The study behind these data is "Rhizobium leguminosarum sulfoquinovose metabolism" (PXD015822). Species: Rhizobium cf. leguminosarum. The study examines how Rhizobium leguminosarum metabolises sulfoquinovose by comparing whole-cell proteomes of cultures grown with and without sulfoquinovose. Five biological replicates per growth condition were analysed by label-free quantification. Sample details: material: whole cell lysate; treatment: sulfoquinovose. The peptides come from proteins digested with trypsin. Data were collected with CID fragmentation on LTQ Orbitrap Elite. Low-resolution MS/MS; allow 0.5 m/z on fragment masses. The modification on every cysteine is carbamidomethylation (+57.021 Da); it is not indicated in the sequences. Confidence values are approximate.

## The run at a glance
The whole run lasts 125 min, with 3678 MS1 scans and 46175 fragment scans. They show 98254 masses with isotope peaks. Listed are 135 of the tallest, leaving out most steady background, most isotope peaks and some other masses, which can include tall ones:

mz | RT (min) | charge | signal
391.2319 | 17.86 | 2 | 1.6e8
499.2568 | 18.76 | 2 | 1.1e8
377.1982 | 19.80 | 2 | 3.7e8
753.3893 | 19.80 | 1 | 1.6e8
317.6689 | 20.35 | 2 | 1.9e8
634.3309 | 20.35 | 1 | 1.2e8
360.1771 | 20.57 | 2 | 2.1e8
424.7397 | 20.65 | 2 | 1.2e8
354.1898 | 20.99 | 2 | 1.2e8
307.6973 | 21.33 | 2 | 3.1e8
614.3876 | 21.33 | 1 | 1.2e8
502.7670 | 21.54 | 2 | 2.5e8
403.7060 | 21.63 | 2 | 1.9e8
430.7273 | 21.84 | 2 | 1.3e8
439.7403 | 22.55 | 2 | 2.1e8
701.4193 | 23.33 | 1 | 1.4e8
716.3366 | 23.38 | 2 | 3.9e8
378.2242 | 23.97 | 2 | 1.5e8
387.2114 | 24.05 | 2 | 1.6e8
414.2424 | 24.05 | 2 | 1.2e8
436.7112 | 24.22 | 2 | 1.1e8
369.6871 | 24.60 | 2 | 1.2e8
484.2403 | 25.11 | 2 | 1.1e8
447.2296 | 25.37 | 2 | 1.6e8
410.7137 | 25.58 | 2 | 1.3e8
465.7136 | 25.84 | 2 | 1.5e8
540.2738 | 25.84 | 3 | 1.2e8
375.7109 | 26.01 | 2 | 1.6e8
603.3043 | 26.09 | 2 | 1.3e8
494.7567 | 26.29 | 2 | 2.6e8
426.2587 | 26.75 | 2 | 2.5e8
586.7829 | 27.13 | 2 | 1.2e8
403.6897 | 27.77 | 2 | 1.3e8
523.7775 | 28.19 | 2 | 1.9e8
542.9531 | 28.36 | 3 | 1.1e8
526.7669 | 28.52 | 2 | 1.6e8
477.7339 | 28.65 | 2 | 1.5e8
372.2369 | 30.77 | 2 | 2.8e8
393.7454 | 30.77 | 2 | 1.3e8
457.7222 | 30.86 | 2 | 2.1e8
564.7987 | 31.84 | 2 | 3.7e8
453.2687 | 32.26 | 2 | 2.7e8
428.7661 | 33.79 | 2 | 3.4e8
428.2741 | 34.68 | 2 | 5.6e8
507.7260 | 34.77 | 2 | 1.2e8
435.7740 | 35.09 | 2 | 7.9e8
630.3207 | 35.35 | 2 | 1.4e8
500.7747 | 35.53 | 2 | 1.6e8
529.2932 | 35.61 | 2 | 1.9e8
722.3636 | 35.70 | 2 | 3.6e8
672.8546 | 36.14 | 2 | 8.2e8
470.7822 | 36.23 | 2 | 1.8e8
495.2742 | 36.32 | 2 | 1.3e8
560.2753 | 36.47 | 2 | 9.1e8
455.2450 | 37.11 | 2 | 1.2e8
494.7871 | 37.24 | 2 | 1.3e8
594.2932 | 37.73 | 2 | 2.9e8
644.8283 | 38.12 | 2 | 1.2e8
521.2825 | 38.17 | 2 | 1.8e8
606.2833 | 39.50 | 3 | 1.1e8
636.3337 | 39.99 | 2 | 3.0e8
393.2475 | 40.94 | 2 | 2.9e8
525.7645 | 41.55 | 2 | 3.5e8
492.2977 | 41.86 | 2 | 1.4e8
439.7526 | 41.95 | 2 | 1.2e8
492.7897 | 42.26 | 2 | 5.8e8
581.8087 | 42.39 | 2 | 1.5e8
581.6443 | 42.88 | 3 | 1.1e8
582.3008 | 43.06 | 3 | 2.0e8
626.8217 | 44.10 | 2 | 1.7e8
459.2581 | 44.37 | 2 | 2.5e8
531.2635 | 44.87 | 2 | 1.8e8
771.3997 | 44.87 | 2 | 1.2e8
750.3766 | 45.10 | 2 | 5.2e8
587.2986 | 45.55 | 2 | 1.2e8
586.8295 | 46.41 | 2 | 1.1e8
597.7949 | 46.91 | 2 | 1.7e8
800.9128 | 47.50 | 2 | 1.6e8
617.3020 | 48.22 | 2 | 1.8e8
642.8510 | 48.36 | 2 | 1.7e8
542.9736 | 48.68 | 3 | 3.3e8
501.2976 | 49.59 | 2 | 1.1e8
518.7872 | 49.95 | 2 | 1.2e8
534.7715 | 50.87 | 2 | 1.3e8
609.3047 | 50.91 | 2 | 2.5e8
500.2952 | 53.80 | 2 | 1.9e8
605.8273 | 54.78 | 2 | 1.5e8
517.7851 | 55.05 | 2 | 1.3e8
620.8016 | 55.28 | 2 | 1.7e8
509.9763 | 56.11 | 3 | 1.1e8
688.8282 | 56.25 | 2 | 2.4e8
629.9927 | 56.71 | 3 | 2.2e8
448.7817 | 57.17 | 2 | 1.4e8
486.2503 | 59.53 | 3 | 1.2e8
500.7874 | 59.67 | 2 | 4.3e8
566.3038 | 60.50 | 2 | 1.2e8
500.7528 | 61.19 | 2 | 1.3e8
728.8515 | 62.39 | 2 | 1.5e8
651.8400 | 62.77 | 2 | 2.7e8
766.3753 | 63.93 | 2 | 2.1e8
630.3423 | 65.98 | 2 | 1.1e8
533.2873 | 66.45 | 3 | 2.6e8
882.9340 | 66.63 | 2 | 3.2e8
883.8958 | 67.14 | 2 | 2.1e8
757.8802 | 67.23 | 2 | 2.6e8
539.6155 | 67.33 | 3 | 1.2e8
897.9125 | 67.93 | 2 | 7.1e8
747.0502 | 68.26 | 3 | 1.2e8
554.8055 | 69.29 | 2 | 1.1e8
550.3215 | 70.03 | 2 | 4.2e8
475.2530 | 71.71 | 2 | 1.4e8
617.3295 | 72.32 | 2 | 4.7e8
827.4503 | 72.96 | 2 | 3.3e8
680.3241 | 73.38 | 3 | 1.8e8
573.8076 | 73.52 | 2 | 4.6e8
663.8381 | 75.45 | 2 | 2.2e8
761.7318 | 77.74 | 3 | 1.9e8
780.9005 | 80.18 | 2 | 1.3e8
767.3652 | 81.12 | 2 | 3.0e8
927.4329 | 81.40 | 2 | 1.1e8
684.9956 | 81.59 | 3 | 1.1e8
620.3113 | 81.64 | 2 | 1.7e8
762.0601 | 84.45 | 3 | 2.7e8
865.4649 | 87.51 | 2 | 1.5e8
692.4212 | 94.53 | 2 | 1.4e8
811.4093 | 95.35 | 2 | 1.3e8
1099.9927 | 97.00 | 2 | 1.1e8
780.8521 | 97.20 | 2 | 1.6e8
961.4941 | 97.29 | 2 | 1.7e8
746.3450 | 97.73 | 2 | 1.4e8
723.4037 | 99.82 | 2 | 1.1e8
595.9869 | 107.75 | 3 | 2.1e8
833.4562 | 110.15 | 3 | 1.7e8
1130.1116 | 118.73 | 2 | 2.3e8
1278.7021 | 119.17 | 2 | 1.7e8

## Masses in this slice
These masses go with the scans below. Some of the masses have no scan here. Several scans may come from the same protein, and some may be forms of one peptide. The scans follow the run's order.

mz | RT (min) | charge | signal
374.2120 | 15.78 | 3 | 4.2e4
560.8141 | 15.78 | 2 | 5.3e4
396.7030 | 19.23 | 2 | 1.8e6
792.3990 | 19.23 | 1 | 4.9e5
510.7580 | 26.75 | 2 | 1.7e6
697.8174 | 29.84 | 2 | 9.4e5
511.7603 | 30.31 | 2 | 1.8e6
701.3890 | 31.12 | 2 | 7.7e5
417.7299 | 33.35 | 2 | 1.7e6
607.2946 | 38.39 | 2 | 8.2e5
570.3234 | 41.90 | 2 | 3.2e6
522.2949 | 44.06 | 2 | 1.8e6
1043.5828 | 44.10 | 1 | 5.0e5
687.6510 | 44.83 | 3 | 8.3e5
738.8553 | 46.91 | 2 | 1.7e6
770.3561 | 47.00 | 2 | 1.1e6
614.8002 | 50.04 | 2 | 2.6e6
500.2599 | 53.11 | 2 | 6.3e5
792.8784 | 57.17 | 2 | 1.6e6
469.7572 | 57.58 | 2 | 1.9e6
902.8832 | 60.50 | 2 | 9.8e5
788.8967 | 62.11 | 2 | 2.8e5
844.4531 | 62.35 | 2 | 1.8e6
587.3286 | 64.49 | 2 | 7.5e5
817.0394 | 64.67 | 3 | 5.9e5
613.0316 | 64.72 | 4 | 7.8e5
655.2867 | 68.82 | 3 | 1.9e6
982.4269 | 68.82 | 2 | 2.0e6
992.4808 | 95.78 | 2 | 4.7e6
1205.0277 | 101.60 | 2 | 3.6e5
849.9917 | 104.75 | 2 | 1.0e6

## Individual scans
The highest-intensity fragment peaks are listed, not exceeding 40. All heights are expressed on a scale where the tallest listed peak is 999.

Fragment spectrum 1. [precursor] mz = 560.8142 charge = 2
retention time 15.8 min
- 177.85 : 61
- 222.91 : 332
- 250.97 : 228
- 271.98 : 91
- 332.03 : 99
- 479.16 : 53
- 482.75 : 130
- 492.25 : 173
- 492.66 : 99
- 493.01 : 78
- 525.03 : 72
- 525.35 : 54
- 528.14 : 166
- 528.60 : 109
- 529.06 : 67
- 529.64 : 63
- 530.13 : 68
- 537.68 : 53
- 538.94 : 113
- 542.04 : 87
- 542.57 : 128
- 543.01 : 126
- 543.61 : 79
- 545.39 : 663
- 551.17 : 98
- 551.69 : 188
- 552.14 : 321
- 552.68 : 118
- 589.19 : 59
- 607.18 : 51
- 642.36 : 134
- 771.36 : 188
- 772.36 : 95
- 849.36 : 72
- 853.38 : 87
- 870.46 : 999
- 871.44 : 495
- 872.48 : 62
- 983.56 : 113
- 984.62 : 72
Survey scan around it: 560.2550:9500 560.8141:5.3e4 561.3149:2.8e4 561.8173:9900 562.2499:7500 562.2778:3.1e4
First choice: HIVEQNKPR
Match probability: 99%
Also possible: none close
Peak labels:
y7: 870.46
y7 M+1: 871.44
p-18^2: 552.14
b2: 250.97
y6: 771.36
y8^2: 492.25
y5: 642.36
y8: 983.56
b3-18: 332.03
y6 M+1: 772.36
y7-17: 853.38
b7: 849.36
y8 M+1: 984.62
b5-18: 589.19
b4: 479.16
b5: 607.18

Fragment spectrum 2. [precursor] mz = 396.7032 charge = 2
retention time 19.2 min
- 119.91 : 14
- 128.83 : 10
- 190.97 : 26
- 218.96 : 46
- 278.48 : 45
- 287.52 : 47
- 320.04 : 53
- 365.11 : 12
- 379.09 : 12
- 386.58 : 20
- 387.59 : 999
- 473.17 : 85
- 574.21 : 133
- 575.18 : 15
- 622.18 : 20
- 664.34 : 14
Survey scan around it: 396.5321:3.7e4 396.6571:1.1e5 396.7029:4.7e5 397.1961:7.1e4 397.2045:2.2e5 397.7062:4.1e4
First choice: FATPNSR
Match probability: 85%
Also possible: none close
Peak labels:
p-18^2: 387.59
y5: 574.21
y4: 473.17
b3: 320.04
y5^2: 287.52
b2: 218.96
y5-18^2: 278.48
a2: 190.97
y5 M+1: 575.18

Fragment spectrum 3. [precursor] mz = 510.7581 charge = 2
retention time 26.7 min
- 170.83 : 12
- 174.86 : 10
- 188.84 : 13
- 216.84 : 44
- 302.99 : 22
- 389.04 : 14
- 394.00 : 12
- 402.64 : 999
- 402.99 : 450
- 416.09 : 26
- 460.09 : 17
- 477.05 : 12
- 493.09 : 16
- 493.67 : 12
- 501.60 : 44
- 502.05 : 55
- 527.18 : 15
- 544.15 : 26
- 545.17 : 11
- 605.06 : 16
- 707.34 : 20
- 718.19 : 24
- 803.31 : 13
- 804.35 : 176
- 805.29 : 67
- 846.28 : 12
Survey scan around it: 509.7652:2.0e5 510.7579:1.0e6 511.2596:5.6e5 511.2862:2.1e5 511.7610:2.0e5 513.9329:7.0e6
First choice: TDPYQLQR
Match probability: 99%
Also possible: none close
Peak labels:
y6^2: 402.64
y6: 804.35
y6 M+1: 805.29
p-18^2: 501.60
b2: 216.84
y4: 544.15
y3: 416.09
b6: 718.19
y2: 302.99
y5: 707.34
b7: 846.28
b4: 477.05
y4 M+1: 545.17

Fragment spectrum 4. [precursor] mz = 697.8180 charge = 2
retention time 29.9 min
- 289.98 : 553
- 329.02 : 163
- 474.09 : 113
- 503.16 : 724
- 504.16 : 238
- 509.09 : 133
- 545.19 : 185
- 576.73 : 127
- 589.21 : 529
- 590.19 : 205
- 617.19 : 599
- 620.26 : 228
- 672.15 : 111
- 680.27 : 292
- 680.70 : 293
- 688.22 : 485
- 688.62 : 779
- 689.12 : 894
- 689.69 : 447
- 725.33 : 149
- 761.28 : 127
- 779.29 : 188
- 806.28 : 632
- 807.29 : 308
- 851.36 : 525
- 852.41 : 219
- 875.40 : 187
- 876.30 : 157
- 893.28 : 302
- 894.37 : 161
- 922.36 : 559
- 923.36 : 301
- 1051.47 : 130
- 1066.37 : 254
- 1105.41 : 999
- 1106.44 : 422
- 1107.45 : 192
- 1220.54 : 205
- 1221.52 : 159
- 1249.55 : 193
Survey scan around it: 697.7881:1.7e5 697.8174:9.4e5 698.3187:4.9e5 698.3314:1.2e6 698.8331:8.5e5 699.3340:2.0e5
First choice: RGDTNFDIADDR
Match probability: 80%
Also possible: none close
Peak labels:
b10: 1105.41
p-18^2: 689.12
b7: 806.28
y2: 289.98
y5: 589.21
y7: 851.36
b10 M+1: 1106.44
b7 M+1: 807.29
y9: 1066.37
y7 M+1: 852.41
y5 M+1: 590.19
b11: 1220.54
b3: 329.02
b11 M+1: 1221.52

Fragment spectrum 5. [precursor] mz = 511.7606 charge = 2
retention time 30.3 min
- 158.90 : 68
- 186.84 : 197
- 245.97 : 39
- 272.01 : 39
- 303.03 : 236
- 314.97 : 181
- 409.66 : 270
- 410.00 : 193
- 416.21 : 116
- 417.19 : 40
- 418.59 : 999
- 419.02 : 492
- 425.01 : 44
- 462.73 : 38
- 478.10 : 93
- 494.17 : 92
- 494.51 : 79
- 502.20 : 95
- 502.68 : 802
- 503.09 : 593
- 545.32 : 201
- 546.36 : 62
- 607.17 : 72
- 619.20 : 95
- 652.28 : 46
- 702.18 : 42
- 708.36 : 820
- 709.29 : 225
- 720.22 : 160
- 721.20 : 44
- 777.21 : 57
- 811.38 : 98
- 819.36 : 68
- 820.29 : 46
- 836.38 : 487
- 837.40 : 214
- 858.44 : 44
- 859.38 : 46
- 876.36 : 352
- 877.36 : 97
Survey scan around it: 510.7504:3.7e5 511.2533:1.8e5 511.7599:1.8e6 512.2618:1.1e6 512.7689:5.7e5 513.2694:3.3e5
First choice: GEQYELGVK
Match probability: 99%
Also possible: none close
Peak labels:
y7^2: 418.59
y6: 708.36
p-18^2: 502.68
y7: 836.38
b8: 876.36
y7-18^2: 409.66
y3: 303.03
y6 M+1: 709.29
y7 M+1: 837.40
y5: 545.32
b3: 314.97
b6: 720.22
y4: 416.21
b8 M+1: 877.36
b4: 478.10
b5: 607.17
y7-17: 819.36
a2: 158.90
y5 M+1: 546.36
b7: 777.21
y7-17 M+1: 820.29
b8-17: 859.38
b8-18: 858.44
b6 M+1: 721.20
b6-18: 702.18
y4 M+1: 417.19
y2: 245.97

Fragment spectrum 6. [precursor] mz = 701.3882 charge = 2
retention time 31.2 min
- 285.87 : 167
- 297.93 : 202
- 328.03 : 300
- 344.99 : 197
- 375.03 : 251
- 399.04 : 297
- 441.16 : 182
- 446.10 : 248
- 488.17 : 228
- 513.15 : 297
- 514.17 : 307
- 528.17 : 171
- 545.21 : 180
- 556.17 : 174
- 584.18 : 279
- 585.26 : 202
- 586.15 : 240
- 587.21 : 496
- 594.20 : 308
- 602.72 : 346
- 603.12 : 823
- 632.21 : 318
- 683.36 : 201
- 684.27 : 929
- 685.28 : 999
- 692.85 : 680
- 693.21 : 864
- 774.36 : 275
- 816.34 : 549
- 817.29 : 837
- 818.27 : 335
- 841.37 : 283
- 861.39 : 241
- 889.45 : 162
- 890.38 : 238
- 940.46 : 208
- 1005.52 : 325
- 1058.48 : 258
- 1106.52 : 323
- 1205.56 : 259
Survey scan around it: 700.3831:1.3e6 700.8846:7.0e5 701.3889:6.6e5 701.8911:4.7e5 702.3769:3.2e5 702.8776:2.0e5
First choice: none found

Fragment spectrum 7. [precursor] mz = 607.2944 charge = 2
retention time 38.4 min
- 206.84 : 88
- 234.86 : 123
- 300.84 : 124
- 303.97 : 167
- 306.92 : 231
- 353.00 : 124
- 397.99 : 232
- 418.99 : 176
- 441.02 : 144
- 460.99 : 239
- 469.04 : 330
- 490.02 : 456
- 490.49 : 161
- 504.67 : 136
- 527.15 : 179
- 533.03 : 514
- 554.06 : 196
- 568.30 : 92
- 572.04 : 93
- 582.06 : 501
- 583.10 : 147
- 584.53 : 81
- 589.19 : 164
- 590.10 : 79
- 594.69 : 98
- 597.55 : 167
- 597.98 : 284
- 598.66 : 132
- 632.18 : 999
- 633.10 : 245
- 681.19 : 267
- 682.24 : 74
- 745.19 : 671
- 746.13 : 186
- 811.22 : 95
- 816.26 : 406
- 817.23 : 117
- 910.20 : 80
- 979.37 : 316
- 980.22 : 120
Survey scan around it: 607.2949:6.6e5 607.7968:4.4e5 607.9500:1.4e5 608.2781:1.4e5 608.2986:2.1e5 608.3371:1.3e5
First choice: YAYAIVNDER
Match probability: 99%
Also possible: none close
Peak labels:
y5: 632.18
y6: 745.19
y4: 533.03
b5: 582.06
y8^2: 490.02
y7: 816.26
b4: 469.04
y8: 979.37
p-18^2: 597.98
b6: 681.19
y5 M+1: 633.10
b3: 397.99
y6 M+1: 746.13
y3: 418.99
y2: 303.97
b5 M+1: 583.10
a4: 441.02
b2: 234.86
y8 M+1: 980.22
y7 M+1: 817.23
a2: 206.84
b8: 910.20
b6 M+1: 682.24

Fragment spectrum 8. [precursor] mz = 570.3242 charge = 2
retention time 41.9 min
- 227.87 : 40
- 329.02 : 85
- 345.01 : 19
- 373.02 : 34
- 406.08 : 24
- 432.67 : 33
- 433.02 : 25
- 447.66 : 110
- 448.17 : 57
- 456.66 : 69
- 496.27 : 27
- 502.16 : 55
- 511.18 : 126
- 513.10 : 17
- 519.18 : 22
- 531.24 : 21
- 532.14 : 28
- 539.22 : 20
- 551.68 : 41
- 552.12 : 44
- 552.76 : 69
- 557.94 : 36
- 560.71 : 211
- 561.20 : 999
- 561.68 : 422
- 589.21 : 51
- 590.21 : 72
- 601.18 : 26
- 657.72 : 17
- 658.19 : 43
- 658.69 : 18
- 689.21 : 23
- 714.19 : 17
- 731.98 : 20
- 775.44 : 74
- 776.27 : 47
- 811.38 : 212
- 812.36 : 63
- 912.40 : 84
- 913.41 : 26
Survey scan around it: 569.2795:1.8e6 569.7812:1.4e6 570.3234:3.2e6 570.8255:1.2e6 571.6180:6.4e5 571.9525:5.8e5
First choice: INTPLVETPR
Match probability: 99%
Also possible: none close
Peak labels:
p-18^2: 561.20
y7: 811.38
a5: 511.18
y8-18^2: 447.66
b3: 329.02
y8: 912.40
y8^2: 456.66
y7 M+1: 812.36
y4: 502.16
b2: 227.87
y3: 373.02
y5: 601.18
y8 M+1: 913.41
y7^2: 406.08
b5: 539.22

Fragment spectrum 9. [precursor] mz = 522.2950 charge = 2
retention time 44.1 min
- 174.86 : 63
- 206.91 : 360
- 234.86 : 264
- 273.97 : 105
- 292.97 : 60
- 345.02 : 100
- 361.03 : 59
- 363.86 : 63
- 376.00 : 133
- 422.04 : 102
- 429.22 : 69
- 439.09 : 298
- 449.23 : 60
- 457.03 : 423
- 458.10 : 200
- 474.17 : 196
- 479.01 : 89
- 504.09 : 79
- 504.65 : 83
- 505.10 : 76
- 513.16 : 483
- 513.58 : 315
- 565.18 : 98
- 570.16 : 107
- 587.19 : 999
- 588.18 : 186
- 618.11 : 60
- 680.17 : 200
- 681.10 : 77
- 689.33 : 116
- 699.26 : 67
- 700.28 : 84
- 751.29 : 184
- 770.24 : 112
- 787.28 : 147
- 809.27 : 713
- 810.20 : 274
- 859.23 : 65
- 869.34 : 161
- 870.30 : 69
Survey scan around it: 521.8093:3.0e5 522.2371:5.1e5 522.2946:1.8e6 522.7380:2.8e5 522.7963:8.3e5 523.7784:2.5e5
First choice: GAQSIIEAVR
Match probability: 95%
Also possible: none close
Peak labels:
y5: 587.19
p-18^2: 513.16
b5: 457.03
b5-18: 439.09
y4: 474.17
y5 M+1: 588.18
b9: 869.34
y7: 787.28
b8: 770.24
b6: 570.16
y2: 273.97
y3: 345.02
y6: 700.28
b9 M+1: 870.30
b7: 699.26
y1: 174.86
y8-18^2: 449.23

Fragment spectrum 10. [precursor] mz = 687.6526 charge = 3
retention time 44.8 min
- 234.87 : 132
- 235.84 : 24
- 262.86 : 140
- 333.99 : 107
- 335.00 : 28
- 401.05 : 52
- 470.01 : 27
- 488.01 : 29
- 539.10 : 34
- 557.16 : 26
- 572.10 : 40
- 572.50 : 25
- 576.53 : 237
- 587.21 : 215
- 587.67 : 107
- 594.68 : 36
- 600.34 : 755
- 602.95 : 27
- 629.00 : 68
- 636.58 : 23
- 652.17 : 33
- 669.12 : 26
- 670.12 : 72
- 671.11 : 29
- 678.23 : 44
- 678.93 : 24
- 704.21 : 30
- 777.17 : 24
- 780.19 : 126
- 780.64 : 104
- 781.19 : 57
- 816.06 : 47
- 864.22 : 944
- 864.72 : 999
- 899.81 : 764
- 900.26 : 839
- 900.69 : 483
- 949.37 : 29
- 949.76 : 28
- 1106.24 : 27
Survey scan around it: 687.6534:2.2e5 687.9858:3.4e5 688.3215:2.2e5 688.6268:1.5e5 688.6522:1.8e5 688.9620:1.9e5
First choice: YVAPAPSMGSSHVAWCANR
Match probability: 90%
Also possible: none close
Peak labels:
y16^2: 864.72
y17^2: 900.26
y17^3: 600.34
y16^3: 576.53
b2: 262.86
y14^2: 780.19
b3: 333.99
y15^2: 816.06
b14^2: 678.23
y18^2: 949.37
y6: 777.17

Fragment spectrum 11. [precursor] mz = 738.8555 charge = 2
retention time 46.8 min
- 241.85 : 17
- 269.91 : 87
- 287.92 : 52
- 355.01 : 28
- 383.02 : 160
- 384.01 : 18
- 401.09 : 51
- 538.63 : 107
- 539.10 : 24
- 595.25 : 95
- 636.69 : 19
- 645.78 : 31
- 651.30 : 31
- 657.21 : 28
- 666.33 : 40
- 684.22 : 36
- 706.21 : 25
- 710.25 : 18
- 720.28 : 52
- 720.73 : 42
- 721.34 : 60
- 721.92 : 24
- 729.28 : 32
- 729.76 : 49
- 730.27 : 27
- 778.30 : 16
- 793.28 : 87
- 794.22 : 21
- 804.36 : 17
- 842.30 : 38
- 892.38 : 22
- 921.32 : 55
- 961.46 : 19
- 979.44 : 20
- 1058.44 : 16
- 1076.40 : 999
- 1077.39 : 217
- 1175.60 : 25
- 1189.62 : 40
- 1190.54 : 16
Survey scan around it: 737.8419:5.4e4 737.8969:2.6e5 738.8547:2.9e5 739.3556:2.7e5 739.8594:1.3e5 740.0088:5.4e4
First choice: DATLPSVSSEEVDK
Match probability: 99%
Also possible: none close
Peak labels:
y10: 1076.40
y10 M+1: 1077.39
b4-18: 383.02
y10^2: 538.63
y11^2: 595.25
y7: 793.28
b3-18: 269.91
b3: 287.92
b4: 401.09
p-18^2: 729.76
y11: 1189.62
b7-18: 666.33
b7: 684.22
y12^2: 645.78
y6: 706.21
y8: 892.38
y7 M+1: 794.22
y9: 979.44
b4-18 M+1: 384.01
y10-18: 1058.44
y11 M+1: 1190.54

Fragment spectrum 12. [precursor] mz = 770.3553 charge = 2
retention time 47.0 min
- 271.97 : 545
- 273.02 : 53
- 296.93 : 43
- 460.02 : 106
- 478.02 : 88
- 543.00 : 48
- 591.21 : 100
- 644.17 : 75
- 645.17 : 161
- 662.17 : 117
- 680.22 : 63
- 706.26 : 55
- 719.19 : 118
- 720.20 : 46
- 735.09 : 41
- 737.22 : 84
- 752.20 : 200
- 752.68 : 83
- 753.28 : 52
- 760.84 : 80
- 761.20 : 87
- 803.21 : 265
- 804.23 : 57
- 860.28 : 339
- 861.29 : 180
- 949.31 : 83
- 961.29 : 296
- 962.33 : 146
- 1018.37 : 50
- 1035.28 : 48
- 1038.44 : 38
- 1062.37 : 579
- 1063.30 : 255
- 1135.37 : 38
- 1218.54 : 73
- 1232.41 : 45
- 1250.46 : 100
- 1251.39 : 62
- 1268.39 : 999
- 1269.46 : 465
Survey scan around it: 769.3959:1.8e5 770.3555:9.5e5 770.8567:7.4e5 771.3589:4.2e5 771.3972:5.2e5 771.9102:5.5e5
First choice: YSAGVTTGPN[Deamidated]GFDPR
Match probability: 98%
Also possible: none close
Peak labels:
b13: 1268.39
y10: 1062.37
y2: 271.97
b13 M+1: 1269.46
y8: 860.28
y9: 961.29
y7: 803.21
y10 M+1: 1063.30
y8 M+1: 861.29
y13^2: 645.17
y9 M+1: 962.33
b8-18: 719.19
b7-18: 662.17
b5-18: 460.02
b13-18: 1250.46
y5: 591.21
b5: 478.02
p-18^2: 761.20
b8: 737.22
b10: 949.31
y12: 1218.54
b7: 680.22
y7 M+1: 804.23
y6: 706.26
b8-18 M+1: 720.20
b12-18: 1135.37

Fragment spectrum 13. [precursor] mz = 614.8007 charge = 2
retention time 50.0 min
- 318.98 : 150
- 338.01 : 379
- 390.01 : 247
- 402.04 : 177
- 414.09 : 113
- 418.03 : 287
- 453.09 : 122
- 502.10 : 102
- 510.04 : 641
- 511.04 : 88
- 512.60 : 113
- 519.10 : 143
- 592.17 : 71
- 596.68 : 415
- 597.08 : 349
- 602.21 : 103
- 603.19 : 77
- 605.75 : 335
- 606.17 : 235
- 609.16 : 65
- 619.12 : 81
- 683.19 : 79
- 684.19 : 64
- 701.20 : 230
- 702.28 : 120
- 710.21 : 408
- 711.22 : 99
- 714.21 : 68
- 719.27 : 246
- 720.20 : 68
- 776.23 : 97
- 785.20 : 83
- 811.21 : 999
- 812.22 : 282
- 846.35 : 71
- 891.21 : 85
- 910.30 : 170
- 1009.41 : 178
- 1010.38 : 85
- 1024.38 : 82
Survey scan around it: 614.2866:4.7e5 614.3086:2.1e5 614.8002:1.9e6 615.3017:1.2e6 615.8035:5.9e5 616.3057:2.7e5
First choice: GFNVTTVGDYR
Match probability: 99%
Also possible: none close
Peak labels:
y7: 811.21
y4: 510.04
y6: 710.21
y2: 338.01
p-18^2: 605.75
b4: 418.03
y7 M+1: 812.22
a4: 390.01
b7: 719.27
b7-18: 701.20
y8: 910.30
b3: 318.98
b5: 519.10
y3: 453.09
b7-18 M+1: 702.28
y9^2: 512.60
b6-18: 602.21
b5-17: 502.10
y6 M+1: 711.22
b8: 776.23
y4 M+1: 511.04
b9: 891.21
y9: 1024.38
b7 M+1: 720.20
y5: 609.16

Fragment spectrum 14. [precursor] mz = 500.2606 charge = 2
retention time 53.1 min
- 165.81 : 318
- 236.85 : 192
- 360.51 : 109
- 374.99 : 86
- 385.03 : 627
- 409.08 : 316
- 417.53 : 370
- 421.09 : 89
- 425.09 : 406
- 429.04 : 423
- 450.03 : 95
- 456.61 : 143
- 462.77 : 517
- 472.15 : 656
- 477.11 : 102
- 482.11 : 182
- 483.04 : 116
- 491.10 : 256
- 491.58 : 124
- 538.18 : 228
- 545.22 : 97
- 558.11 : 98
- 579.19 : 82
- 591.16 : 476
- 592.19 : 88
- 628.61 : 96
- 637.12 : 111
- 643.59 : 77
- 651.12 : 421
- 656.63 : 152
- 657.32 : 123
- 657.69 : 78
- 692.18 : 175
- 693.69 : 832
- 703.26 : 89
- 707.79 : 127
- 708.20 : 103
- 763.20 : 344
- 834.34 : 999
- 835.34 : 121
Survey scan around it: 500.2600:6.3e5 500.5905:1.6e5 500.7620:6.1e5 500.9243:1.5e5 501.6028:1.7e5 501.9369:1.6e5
First choice: KYEGLTAAF
Match probability: 99%
Also possible: none close
Peak labels:
b8: 834.34
b5: 591.16
b8^2: 417.53
b7: 763.20
y1: 165.81
y4: 409.08
p-18^2: 491.10
y2: 236.85
b6: 692.18
b8 M+1: 835.34
y7: 708.20
a4: 450.03
b3: 421.09
b5 M+1: 592.19
y6: 579.19

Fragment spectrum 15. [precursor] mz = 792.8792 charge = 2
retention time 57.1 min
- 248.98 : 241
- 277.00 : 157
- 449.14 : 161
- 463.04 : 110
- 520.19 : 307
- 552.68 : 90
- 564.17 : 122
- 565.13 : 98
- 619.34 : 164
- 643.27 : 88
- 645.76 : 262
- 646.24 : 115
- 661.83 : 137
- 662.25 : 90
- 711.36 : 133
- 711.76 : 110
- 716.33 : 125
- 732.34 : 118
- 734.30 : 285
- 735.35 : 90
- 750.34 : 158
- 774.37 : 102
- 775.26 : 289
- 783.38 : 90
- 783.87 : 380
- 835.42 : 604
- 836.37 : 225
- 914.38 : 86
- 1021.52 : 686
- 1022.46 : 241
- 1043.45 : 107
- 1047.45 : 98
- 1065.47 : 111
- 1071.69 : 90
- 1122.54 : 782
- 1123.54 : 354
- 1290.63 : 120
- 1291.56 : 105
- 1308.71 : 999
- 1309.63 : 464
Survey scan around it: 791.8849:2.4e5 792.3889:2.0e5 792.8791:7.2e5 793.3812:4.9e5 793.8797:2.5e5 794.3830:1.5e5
First choice: YIGETWTDVANTSK
Match probability: 99%
Also possible: none close
Peak labels:
y12: 1308.71
y10: 1122.54
y9: 1021.52
y8: 835.42
y12 M+1: 1309.63
p-18^2: 783.87
y10 M+1: 1123.54
y5: 520.19
y7: 734.30
a2: 248.98
y9 M+1: 1022.46
y8 M+1: 836.37
y6: 619.34
y4: 449.14
b6: 750.34
b2: 277.00
y13^2: 711.36
y7-18: 716.33
b5: 564.17
y12-18: 1290.63
b6-18: 732.34
b9: 1065.47
b4: 463.04
y12-18 M+1: 1291.56
b9-18: 1047.45
y7 M+1: 735.35

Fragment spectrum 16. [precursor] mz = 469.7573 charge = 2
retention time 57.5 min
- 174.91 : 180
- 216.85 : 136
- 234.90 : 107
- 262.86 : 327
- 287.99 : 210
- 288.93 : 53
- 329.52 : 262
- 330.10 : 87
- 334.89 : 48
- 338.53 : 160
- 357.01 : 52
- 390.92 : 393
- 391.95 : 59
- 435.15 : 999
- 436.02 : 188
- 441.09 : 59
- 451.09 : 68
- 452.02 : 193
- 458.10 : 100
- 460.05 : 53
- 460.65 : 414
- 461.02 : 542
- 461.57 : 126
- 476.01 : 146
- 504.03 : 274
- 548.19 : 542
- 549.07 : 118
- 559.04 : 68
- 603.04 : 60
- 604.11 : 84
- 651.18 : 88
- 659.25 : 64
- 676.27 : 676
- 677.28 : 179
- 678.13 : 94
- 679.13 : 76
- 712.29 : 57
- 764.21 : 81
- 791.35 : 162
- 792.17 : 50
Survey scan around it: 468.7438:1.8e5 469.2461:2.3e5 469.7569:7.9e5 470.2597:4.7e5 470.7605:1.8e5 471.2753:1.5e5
First choice: FDQIFIR
Match probability: 99%
Also possible: none close
Peak labels:
y3: 435.15
y5: 676.27
p-18^2: 461.02
y4: 548.19
b3: 390.92
b2: 262.86
b4: 504.03
y2: 287.99
y3 M+1: 436.02
y1: 174.91
y5 M+1: 677.28
y6: 791.35
y5^2: 338.53
y4 M+1: 549.07
a2: 234.90
b5: 651.18
b6: 764.21
y5-17: 659.25
b3 M+1: 391.95
y6 M+1: 792.17

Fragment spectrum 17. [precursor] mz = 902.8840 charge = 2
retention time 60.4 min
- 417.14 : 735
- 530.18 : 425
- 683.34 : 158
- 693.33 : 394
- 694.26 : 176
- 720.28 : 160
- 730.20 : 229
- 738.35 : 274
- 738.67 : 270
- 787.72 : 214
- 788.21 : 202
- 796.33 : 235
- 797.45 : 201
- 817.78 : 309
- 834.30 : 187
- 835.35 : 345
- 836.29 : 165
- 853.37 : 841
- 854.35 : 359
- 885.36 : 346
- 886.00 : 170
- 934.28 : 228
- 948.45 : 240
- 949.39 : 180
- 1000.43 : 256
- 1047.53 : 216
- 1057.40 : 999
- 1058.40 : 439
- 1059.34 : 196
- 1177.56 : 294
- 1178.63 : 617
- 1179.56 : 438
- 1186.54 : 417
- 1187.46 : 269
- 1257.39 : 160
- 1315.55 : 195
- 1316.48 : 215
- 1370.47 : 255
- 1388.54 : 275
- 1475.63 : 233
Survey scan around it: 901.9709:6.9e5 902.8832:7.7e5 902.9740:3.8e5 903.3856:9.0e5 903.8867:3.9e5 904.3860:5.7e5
First choice: ETVCEEGFCYLGQGR
Match probability: 99%
Also possible: none close
Peak labels:
y9: 1057.40
y7: 853.37
y4: 417.14
y9 M+1: 1058.40
y5: 530.18
y10: 1186.54
y6: 693.33
y7 M+1: 854.35
b11: 1388.54
y12^2: 738.35
y10 M+1: 1187.46
y8: 1000.43
b11-18: 1370.47
y12: 1475.63
b6-18: 730.20
b8-18: 934.28
y13^2: 787.72
y11: 1315.55
y6 M+1: 694.26
b10-18: 1257.39
a6: 720.28

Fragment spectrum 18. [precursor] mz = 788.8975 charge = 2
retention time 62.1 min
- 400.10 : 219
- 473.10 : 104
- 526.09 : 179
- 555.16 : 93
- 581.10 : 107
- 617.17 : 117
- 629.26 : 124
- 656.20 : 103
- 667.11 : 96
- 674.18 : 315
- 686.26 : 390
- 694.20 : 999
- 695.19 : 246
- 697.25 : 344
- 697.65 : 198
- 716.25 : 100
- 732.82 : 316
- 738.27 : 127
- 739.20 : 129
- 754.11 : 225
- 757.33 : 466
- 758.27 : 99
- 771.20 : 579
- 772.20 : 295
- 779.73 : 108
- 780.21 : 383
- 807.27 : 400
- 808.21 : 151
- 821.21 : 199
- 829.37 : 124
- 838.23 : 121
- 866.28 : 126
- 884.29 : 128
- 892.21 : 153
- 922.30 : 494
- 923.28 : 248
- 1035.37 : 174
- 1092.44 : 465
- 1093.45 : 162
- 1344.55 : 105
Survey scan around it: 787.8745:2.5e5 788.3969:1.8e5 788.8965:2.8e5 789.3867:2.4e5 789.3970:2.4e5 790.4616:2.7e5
First choice: LANGEGLDLPAYESK
Match probability: 99%
Also possible: none close
Peak labels:
y6: 694.20
y8: 922.30
y10: 1092.44
y7: 807.27
p-18^2: 780.21
y13^2: 697.25
y14^2: 732.82
y8 M+1: 923.28
y6 M+1: 695.19
y4: 526.09
y9: 1035.37
y10 M+1: 1093.45
y7 M+1: 808.21
b9-17: 866.28

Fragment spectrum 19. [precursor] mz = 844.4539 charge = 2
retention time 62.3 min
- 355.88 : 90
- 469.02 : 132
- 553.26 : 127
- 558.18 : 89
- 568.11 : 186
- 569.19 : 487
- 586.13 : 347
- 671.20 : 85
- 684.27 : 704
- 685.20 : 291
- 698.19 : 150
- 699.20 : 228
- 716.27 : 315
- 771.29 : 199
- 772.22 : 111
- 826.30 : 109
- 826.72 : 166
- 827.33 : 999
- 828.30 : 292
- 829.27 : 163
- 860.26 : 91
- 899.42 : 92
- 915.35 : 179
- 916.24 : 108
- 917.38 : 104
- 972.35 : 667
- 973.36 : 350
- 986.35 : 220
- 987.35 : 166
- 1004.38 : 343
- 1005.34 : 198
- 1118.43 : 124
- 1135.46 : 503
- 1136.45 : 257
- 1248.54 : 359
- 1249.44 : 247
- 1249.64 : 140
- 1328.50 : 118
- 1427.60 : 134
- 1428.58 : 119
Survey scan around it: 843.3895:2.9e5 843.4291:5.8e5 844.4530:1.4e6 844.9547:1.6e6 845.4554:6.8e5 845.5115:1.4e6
First choice: GPVSVLYGSGSPGGLVNK
Match probability: 99%
Also possible: none close
Peak labels:
y7: 684.27
y11: 972.35
y12: 1135.46
y6-18: 569.19
y13: 1248.54
y11 M+1: 973.36
b11: 1004.38
b7: 716.27
y9: 828.30
y7 M+1: 685.20
y12 M+1: 1136.45
y13 M+1: 1249.44
b7-17: 699.20
b11-18: 986.35
y8: 771.29
b11 M+1: 1005.34
y12^2: 568.11
y10: 915.35
b11-18 M+1: 987.35
y9 M+1: 829.27
b7-18: 698.19
b16: 1427.60
b6: 553.26
y12-17: 1118.43
b16 M+1: 1428.58
b15: 1328.50
y8 M+1: 772.22
y10 M+1: 916.24
b10: 917.38
b10-18: 899.42
b9: 860.26

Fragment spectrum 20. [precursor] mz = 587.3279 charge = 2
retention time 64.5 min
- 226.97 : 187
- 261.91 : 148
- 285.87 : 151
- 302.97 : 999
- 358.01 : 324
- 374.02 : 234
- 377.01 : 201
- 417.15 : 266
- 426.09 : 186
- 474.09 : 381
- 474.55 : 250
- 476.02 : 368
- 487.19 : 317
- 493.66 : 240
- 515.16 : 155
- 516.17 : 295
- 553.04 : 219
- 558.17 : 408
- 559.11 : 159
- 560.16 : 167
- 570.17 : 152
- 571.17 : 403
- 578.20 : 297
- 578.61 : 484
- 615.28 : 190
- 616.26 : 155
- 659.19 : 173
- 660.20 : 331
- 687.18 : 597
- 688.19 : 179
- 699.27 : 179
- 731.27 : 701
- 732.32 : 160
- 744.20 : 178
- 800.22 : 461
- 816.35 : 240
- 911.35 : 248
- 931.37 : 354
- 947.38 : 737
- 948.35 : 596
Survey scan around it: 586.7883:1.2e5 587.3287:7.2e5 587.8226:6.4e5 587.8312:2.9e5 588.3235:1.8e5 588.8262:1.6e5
First choice: LLFLEAENPK
Match probability: 99%
Also possible: none close
Peak labels:
y8: 947.38
y6: 687.18
y7: 800.22
y5: 558.17
y8^2: 474.09
y3: 358.01
b4 or y4: 487.19
p-18^2: 578.20
b7: 816.35
b3: 374.02
b2 or y2-17: 226.97
y6 M+1: 688.19
y5 M+1: 559.11
b5: 616.26

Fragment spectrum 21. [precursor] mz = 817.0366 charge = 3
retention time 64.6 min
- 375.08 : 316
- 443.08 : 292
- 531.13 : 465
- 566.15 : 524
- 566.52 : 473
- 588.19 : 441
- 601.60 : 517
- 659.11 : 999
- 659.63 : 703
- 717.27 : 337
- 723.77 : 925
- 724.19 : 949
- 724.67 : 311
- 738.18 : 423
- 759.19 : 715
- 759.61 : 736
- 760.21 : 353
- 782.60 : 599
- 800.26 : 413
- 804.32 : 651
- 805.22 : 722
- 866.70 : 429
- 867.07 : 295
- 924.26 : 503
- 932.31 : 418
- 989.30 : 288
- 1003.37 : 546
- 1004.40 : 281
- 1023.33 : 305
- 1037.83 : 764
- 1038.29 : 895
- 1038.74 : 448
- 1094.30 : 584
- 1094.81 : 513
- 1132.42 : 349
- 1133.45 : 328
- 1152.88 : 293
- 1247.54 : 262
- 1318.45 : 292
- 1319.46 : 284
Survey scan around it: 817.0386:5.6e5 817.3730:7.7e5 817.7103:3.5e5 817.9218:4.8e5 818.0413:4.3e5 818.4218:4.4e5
First choice: TLDRDHFMDADEAQSWGVIDK
Match probability: 99%
Also possible: none close
Peak labels:
b11^2: 659.11
b12^2: 724.19
b18^2: 1038.29
b13^2: 759.61
y7: 804.32
y14^2: 782.60
b19^2: 1094.30
y9: 1003.37
b9^2: 566.15
b10^2: 601.60
y5: 531.13
b15^2: 866.70
b6: 738.18
y8: 932.31
y10: 1132.42
y6: 717.27
y3: 375.08
y12: 1318.45
b7^2: 443.08
y12 M+1: 1319.46
y9 M+1: 1004.40
y11: 1247.54

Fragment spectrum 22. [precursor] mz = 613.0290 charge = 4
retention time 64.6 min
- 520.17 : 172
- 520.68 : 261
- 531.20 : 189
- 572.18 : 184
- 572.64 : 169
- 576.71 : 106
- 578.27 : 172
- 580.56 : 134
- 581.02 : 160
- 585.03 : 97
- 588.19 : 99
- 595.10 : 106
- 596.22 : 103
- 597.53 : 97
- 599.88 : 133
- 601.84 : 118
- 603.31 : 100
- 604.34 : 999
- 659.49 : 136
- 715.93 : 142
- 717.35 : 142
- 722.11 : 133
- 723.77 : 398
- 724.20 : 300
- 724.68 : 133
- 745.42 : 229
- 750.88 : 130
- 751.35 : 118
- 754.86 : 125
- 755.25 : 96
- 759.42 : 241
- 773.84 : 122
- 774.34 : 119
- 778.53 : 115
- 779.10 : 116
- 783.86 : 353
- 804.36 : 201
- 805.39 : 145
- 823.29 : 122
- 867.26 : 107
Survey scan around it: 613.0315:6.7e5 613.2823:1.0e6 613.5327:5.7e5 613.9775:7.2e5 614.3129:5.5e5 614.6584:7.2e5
The same neutral mass as scan 21, in a different charge state and at about the same time. Recurring here: that scan's b10^2, b12^2, b13^2, y5 and y7.
First choice: TLDRDHFMDADEAQSWGVIDK
Match probability: 90%
Also possible: none close
Peak labels:
b12^2: 723.77
y20^3: 783.86
b13^2: 759.42
y7: 804.36
y5: 531.20
y6 or y13^2: 717.35
b14^2: 823.29
b10^2: 601.84

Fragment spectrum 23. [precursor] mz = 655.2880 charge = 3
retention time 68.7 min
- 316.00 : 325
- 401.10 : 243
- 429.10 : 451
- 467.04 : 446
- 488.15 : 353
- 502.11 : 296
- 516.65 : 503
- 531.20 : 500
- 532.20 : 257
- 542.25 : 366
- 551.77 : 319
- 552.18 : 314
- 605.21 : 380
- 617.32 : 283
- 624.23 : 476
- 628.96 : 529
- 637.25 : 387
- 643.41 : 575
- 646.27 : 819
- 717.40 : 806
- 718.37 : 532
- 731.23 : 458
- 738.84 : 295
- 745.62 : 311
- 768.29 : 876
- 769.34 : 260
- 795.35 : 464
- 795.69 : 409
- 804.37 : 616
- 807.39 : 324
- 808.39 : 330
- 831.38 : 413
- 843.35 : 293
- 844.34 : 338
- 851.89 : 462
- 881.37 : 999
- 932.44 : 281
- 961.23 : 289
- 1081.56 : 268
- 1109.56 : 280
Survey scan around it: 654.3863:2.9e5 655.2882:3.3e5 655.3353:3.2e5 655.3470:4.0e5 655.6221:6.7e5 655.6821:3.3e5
Compared with scan 21, the neutral mass is about 485.25 Da lighter. Shared peaks include scan 21's y7 and y8. Shifted by that mass, divided by the ion's charge: scan 21's b13^2 to 516.65 (b9^2 here), b18^2 to 795.35 (b14^2 here), b19^2 to 851.89 (b15^2 here).
First choice: DHFMDADEAQSWGVIDK
Match probability: 99%
Also possible: none close
Peak labels:
b5: 646.27
y7: 804.37
b9^2: 516.65
b4: 531.20
b11^2 or y11^2: 624.23
b14^2: 795.35
b15^2: 851.89
y8^2: 467.04
b13^2: 745.62
y9^2: 502.11
b15-17^2 or b15-18^2: 843.35
b8: 961.23
y16^3: 617.32
y8: 932.44

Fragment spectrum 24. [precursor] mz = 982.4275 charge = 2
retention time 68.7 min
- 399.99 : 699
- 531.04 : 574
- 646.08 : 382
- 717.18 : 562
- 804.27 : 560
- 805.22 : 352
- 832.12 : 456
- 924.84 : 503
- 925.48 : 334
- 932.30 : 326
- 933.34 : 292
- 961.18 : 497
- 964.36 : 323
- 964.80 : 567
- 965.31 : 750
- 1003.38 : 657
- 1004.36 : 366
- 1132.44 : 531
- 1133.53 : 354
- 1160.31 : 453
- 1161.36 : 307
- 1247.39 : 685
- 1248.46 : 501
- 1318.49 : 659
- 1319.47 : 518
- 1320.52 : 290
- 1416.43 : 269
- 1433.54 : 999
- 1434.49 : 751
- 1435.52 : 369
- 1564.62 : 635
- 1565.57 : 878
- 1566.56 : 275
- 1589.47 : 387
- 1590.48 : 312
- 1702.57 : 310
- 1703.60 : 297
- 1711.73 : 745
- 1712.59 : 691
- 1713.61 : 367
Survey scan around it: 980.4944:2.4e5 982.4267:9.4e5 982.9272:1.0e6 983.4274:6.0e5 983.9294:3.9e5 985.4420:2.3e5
The same neutral mass as scan 23, in a different charge state and at about the same time. Shared peaks include that scan's b4, b5, b8, y7 and y8.
First choice: DHFMDADEAQSWGVIDK
Match probability: 99%
Also possible: none close
Peak labels:
y13: 1433.54
y13 M+1: 1434.49
y15: 1711.73
b3: 399.99
y15 M+1: 1712.59
y11: 1247.39
y12: 1318.49
y9: 1003.38
y14: 1564.62
b4: 531.04
y7: 804.27
y10: 1132.44
y12 M+1: 1319.47
y16^2: 924.84
y11 M+1: 1248.46
b8: 961.18
b7: 832.12
b10: 1160.31
b14: 1589.47
b5: 646.08
y9 M+1: 1004.36
y10 M+1: 1133.53
y7 M+1: 805.22
y8: 932.30
b14 M+1: 1590.48
b15: 1702.57
b10 M+1: 1161.36
b15 M+1: 1703.60
b12-17 or y13-17: 1416.43

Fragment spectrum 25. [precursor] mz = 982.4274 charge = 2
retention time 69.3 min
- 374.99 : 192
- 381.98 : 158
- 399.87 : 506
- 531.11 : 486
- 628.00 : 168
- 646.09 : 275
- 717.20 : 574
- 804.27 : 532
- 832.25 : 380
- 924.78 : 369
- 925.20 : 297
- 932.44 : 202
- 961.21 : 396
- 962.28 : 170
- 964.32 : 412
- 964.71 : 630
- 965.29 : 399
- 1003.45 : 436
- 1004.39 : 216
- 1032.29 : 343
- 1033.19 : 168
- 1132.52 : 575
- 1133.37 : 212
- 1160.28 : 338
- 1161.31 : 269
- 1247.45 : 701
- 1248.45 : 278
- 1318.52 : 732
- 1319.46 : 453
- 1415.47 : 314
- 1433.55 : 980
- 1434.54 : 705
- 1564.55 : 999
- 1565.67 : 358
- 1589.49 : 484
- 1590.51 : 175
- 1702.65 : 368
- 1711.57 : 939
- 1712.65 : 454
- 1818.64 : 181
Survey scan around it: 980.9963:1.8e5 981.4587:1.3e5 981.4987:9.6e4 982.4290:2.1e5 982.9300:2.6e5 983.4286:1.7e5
Same precursor as scan 24. Recurring here: scan 24's y9, y10, y11, y12, y13, y14, y15 and y16^2.
First choice: DHFMDADEAQSWGVIDK
Match probability: 99%
Also possible: none close
Peak labels:
y14: 1564.55
y13: 1433.55
y15: 1711.57
y12: 1318.52
y13 M+1: 1434.54
y11: 1247.45
y10: 1132.52
b6 or y6: 717.20
y7: 804.27
b4: 531.11
b14: 1589.49
y15 M+1: 1712.65
y12 M+1: 1319.46
y9: 1003.45
b8: 961.21
b7: 832.25
y16^2: 924.78
b15: 1702.65
y14 M+1: 1565.67
b9: 1032.29
b10: 1160.28
b12-18: 1415.47
y11 M+1: 1248.45
b5: 646.09
b10 M+1: 1161.31
y9 M+1: 1004.39
y10 M+1: 1133.37
y8: 932.44
y3: 374.99
b14 M+1: 1590.51
b8 M+1: 962.28
b5-18: 628.00
b9 M+1: 1033.19
b3-18: 381.98

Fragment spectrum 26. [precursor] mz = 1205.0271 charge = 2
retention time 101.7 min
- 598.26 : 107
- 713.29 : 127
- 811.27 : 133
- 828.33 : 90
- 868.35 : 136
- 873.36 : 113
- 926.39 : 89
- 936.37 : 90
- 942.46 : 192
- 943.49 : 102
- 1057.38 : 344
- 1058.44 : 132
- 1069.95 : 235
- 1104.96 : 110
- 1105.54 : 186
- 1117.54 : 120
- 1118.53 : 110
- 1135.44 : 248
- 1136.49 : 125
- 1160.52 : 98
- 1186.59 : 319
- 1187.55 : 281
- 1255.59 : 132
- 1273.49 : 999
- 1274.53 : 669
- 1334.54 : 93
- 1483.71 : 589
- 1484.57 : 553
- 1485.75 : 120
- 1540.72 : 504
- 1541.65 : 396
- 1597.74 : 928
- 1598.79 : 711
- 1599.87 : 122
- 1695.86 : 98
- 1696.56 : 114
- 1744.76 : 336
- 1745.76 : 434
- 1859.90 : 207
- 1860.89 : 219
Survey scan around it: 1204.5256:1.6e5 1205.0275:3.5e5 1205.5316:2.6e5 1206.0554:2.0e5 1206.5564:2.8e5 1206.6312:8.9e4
First choice: AQAMFDFGGPISEDNDDFLYR at M+1
Match probability: 95%
Also possible: AQAMFDFGGPISEDN[Deamidated]DDFLYR [5%]
Peak labels under the best match:
y10: 1273.49
y14: 1597.74
y14 M+1: 1598.79
y10 M+1: 1274.53
y12: 1483.71
y12 M+1: 1484.57
y13: 1540.72
y15 M+1: 1745.76
y13 M+1: 1541.65
y8: 1057.38
y15: 1744.76
y9: 1186.59
y9 M+1: 1187.55
b11: 1135.44
y18^2: 1069.95
y16 M+1: 1860.89
y16: 1859.90
y7: 942.46
b8: 868.35
b7: 811.27
y8 M+1: 1058.44
y10-18: 1255.59
y5: 713.29
b11 M+1: 1136.49
b11-18: 1117.54
y15^2: 873.36
y19^2: 1104.96
y4: 598.26
y7 M+1: 943.49
b16: 1695.86
b13-17: 1334.54
y6: 828.33

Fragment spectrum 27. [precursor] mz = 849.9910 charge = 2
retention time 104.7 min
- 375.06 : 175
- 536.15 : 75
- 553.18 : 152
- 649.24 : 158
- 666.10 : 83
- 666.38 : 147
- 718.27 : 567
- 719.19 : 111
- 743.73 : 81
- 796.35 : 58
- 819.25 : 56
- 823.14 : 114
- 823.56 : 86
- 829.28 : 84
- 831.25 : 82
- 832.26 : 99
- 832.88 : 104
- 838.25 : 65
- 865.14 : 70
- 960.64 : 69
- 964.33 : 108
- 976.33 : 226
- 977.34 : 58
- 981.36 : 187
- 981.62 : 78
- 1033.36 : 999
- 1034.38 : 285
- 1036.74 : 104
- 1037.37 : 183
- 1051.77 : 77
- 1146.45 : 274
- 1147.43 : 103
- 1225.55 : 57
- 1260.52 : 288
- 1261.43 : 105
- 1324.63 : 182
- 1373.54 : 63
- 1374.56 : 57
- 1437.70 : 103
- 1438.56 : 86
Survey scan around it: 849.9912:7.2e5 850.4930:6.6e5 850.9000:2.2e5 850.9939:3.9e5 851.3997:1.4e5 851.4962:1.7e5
First choice: VLLINLGEEPFVISR
Match probability: 99%
Also possible: none close
Peak labels:
y9: 1033.36
y6: 718.27
y11: 1260.52
y9 M+1: 1034.38
y10: 1146.45
y8: 976.33
b9: 981.36
b12: 1324.63
y3: 375.06
b6-17: 649.24
b5: 553.18
b6: 666.38
y6 M+1: 719.19
b9-17: 964.33
y11 M+1: 1261.43
b13: 1437.70
y10 M+1: 1147.43
b13 M+1: 1438.56
y7-18: 829.28
y13^2: 743.73
b5-17: 536.15
y12: 1373.54
y8 M+1: 977.34
y12 M+1: 1374.56
b11: 1225.55

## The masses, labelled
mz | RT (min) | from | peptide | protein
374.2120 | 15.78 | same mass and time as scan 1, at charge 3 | HIVEQNKPR | Ligand-gated channel (A0A179BDR7)
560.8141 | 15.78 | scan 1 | HIVEQNKPR | Ligand-gated channel (A0A179BDR7)
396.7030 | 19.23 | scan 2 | FATPNSR | clpP
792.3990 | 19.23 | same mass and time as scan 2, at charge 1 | FATPNSR | clpP
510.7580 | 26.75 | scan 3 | TDPYQLQR | Ligand-gated channel (A0A179BDR7)
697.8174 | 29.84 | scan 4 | RGDTNFDIADDR (uncertain) | Ligand-gated channel (A0A179BDR7), if the peptide is right
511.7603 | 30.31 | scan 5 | GEQYELGVK | Ligand-gated channel (A0A179BDR7)
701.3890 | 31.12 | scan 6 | unknown | -
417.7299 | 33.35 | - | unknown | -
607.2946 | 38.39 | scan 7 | YAYAIVNDER | DUF1236 domain-containing protein (A0A179BB68)
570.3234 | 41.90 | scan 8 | INTPLVETPR | Ligand-gated channel (A0A179BDR7)
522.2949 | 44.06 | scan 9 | GAQSIIEAVR | Ligand-gated channel (A0A179BDR7)
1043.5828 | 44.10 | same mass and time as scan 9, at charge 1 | GAQSIIEAVR | Ligand-gated channel (A0A179BDR7)
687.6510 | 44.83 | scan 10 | YVAPAPSMGSSHVAWCANR | Lectin-like protein BA14k (A0A7Y2RA11)
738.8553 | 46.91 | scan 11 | DATLPSVSSEEVDK | Ligand-gated channel (A0A179BDR7)
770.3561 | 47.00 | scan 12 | YSAGVTTGPN[Deamidated]GFDPR | Ligand-gated channel (A0A179BDR7)
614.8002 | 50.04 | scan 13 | GFNVTTVGDYR | Ligand-gated channel (A0A179BDR7)
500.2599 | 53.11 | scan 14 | KYEGLTAAF | Ligand-gated channel (A0A179BDR7)
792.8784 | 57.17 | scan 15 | YIGETWTDVANTSK | Ligand-gated channel (A0A179BDR7)
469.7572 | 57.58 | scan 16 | FDQIFIR | Ligand-gated channel (A0A179BDR7)
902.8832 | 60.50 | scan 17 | ETVCEEGFCYLGQGR | Ligand-gated channel (A0A179BDR7)
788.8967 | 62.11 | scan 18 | LANGEGLDLPAYESK | dut
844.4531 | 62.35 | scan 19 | GPVSVLYGSGSPGGLVNK | Ligand-gated channel (A0A179BDR7)
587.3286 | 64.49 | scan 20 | LLFLEAENPK | clpP
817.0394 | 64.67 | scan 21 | TLDRDHFMDADEAQSWGVIDK | clpP
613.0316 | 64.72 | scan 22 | TLDRDHFMDADEAQSWGVIDK | clpP
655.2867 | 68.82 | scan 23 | DHFMDADEAQSWGVIDK | clpP
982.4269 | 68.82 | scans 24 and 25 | DHFMDADEAQSWGVIDK | clpP
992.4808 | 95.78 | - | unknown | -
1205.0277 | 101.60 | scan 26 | AQAMFDFGGPISEDNDDFLYR at M+1 | Ligand-gated channel (A0A179BDR7)
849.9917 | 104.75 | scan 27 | VLLINLGEEPFVISR | dut

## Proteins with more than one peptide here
- Scans 1, 3, 5, 8, 9, 11, 12, 13, 14, 15, 16, 17, 19 and 26: 14 peptides of Ligand-gated channel (A4U53_07495, A0A179BDR7, Rhizobium leguminosarum). These scans cover residues 80-89, 103-145, 160-167, 173-190, 213-233, 469-482, 527-535, 551-559, 647-660, 681-689 and 699-713 of its 723 residues. Scan 4 may belong here too.
- Scans 2, 20, 21, 22, 23, 24 and 25: 4 peptides of ATP-dependent Clp protease proteolytic subunit (clpP, A0A179B8C1, Rhizobium leguminosarum). These scans cover residues 56-65, 121-127 and 176-196 of its 211 residues.
- Scans 18 and 27: 2 peptides of Deoxyuridine 5'-triphosphate nucleotidohydrolase (dut, A0A7Y2R328, Rhizobium laguerreae). These scans cover residues 16-30 and 104-118 of its 156 residues.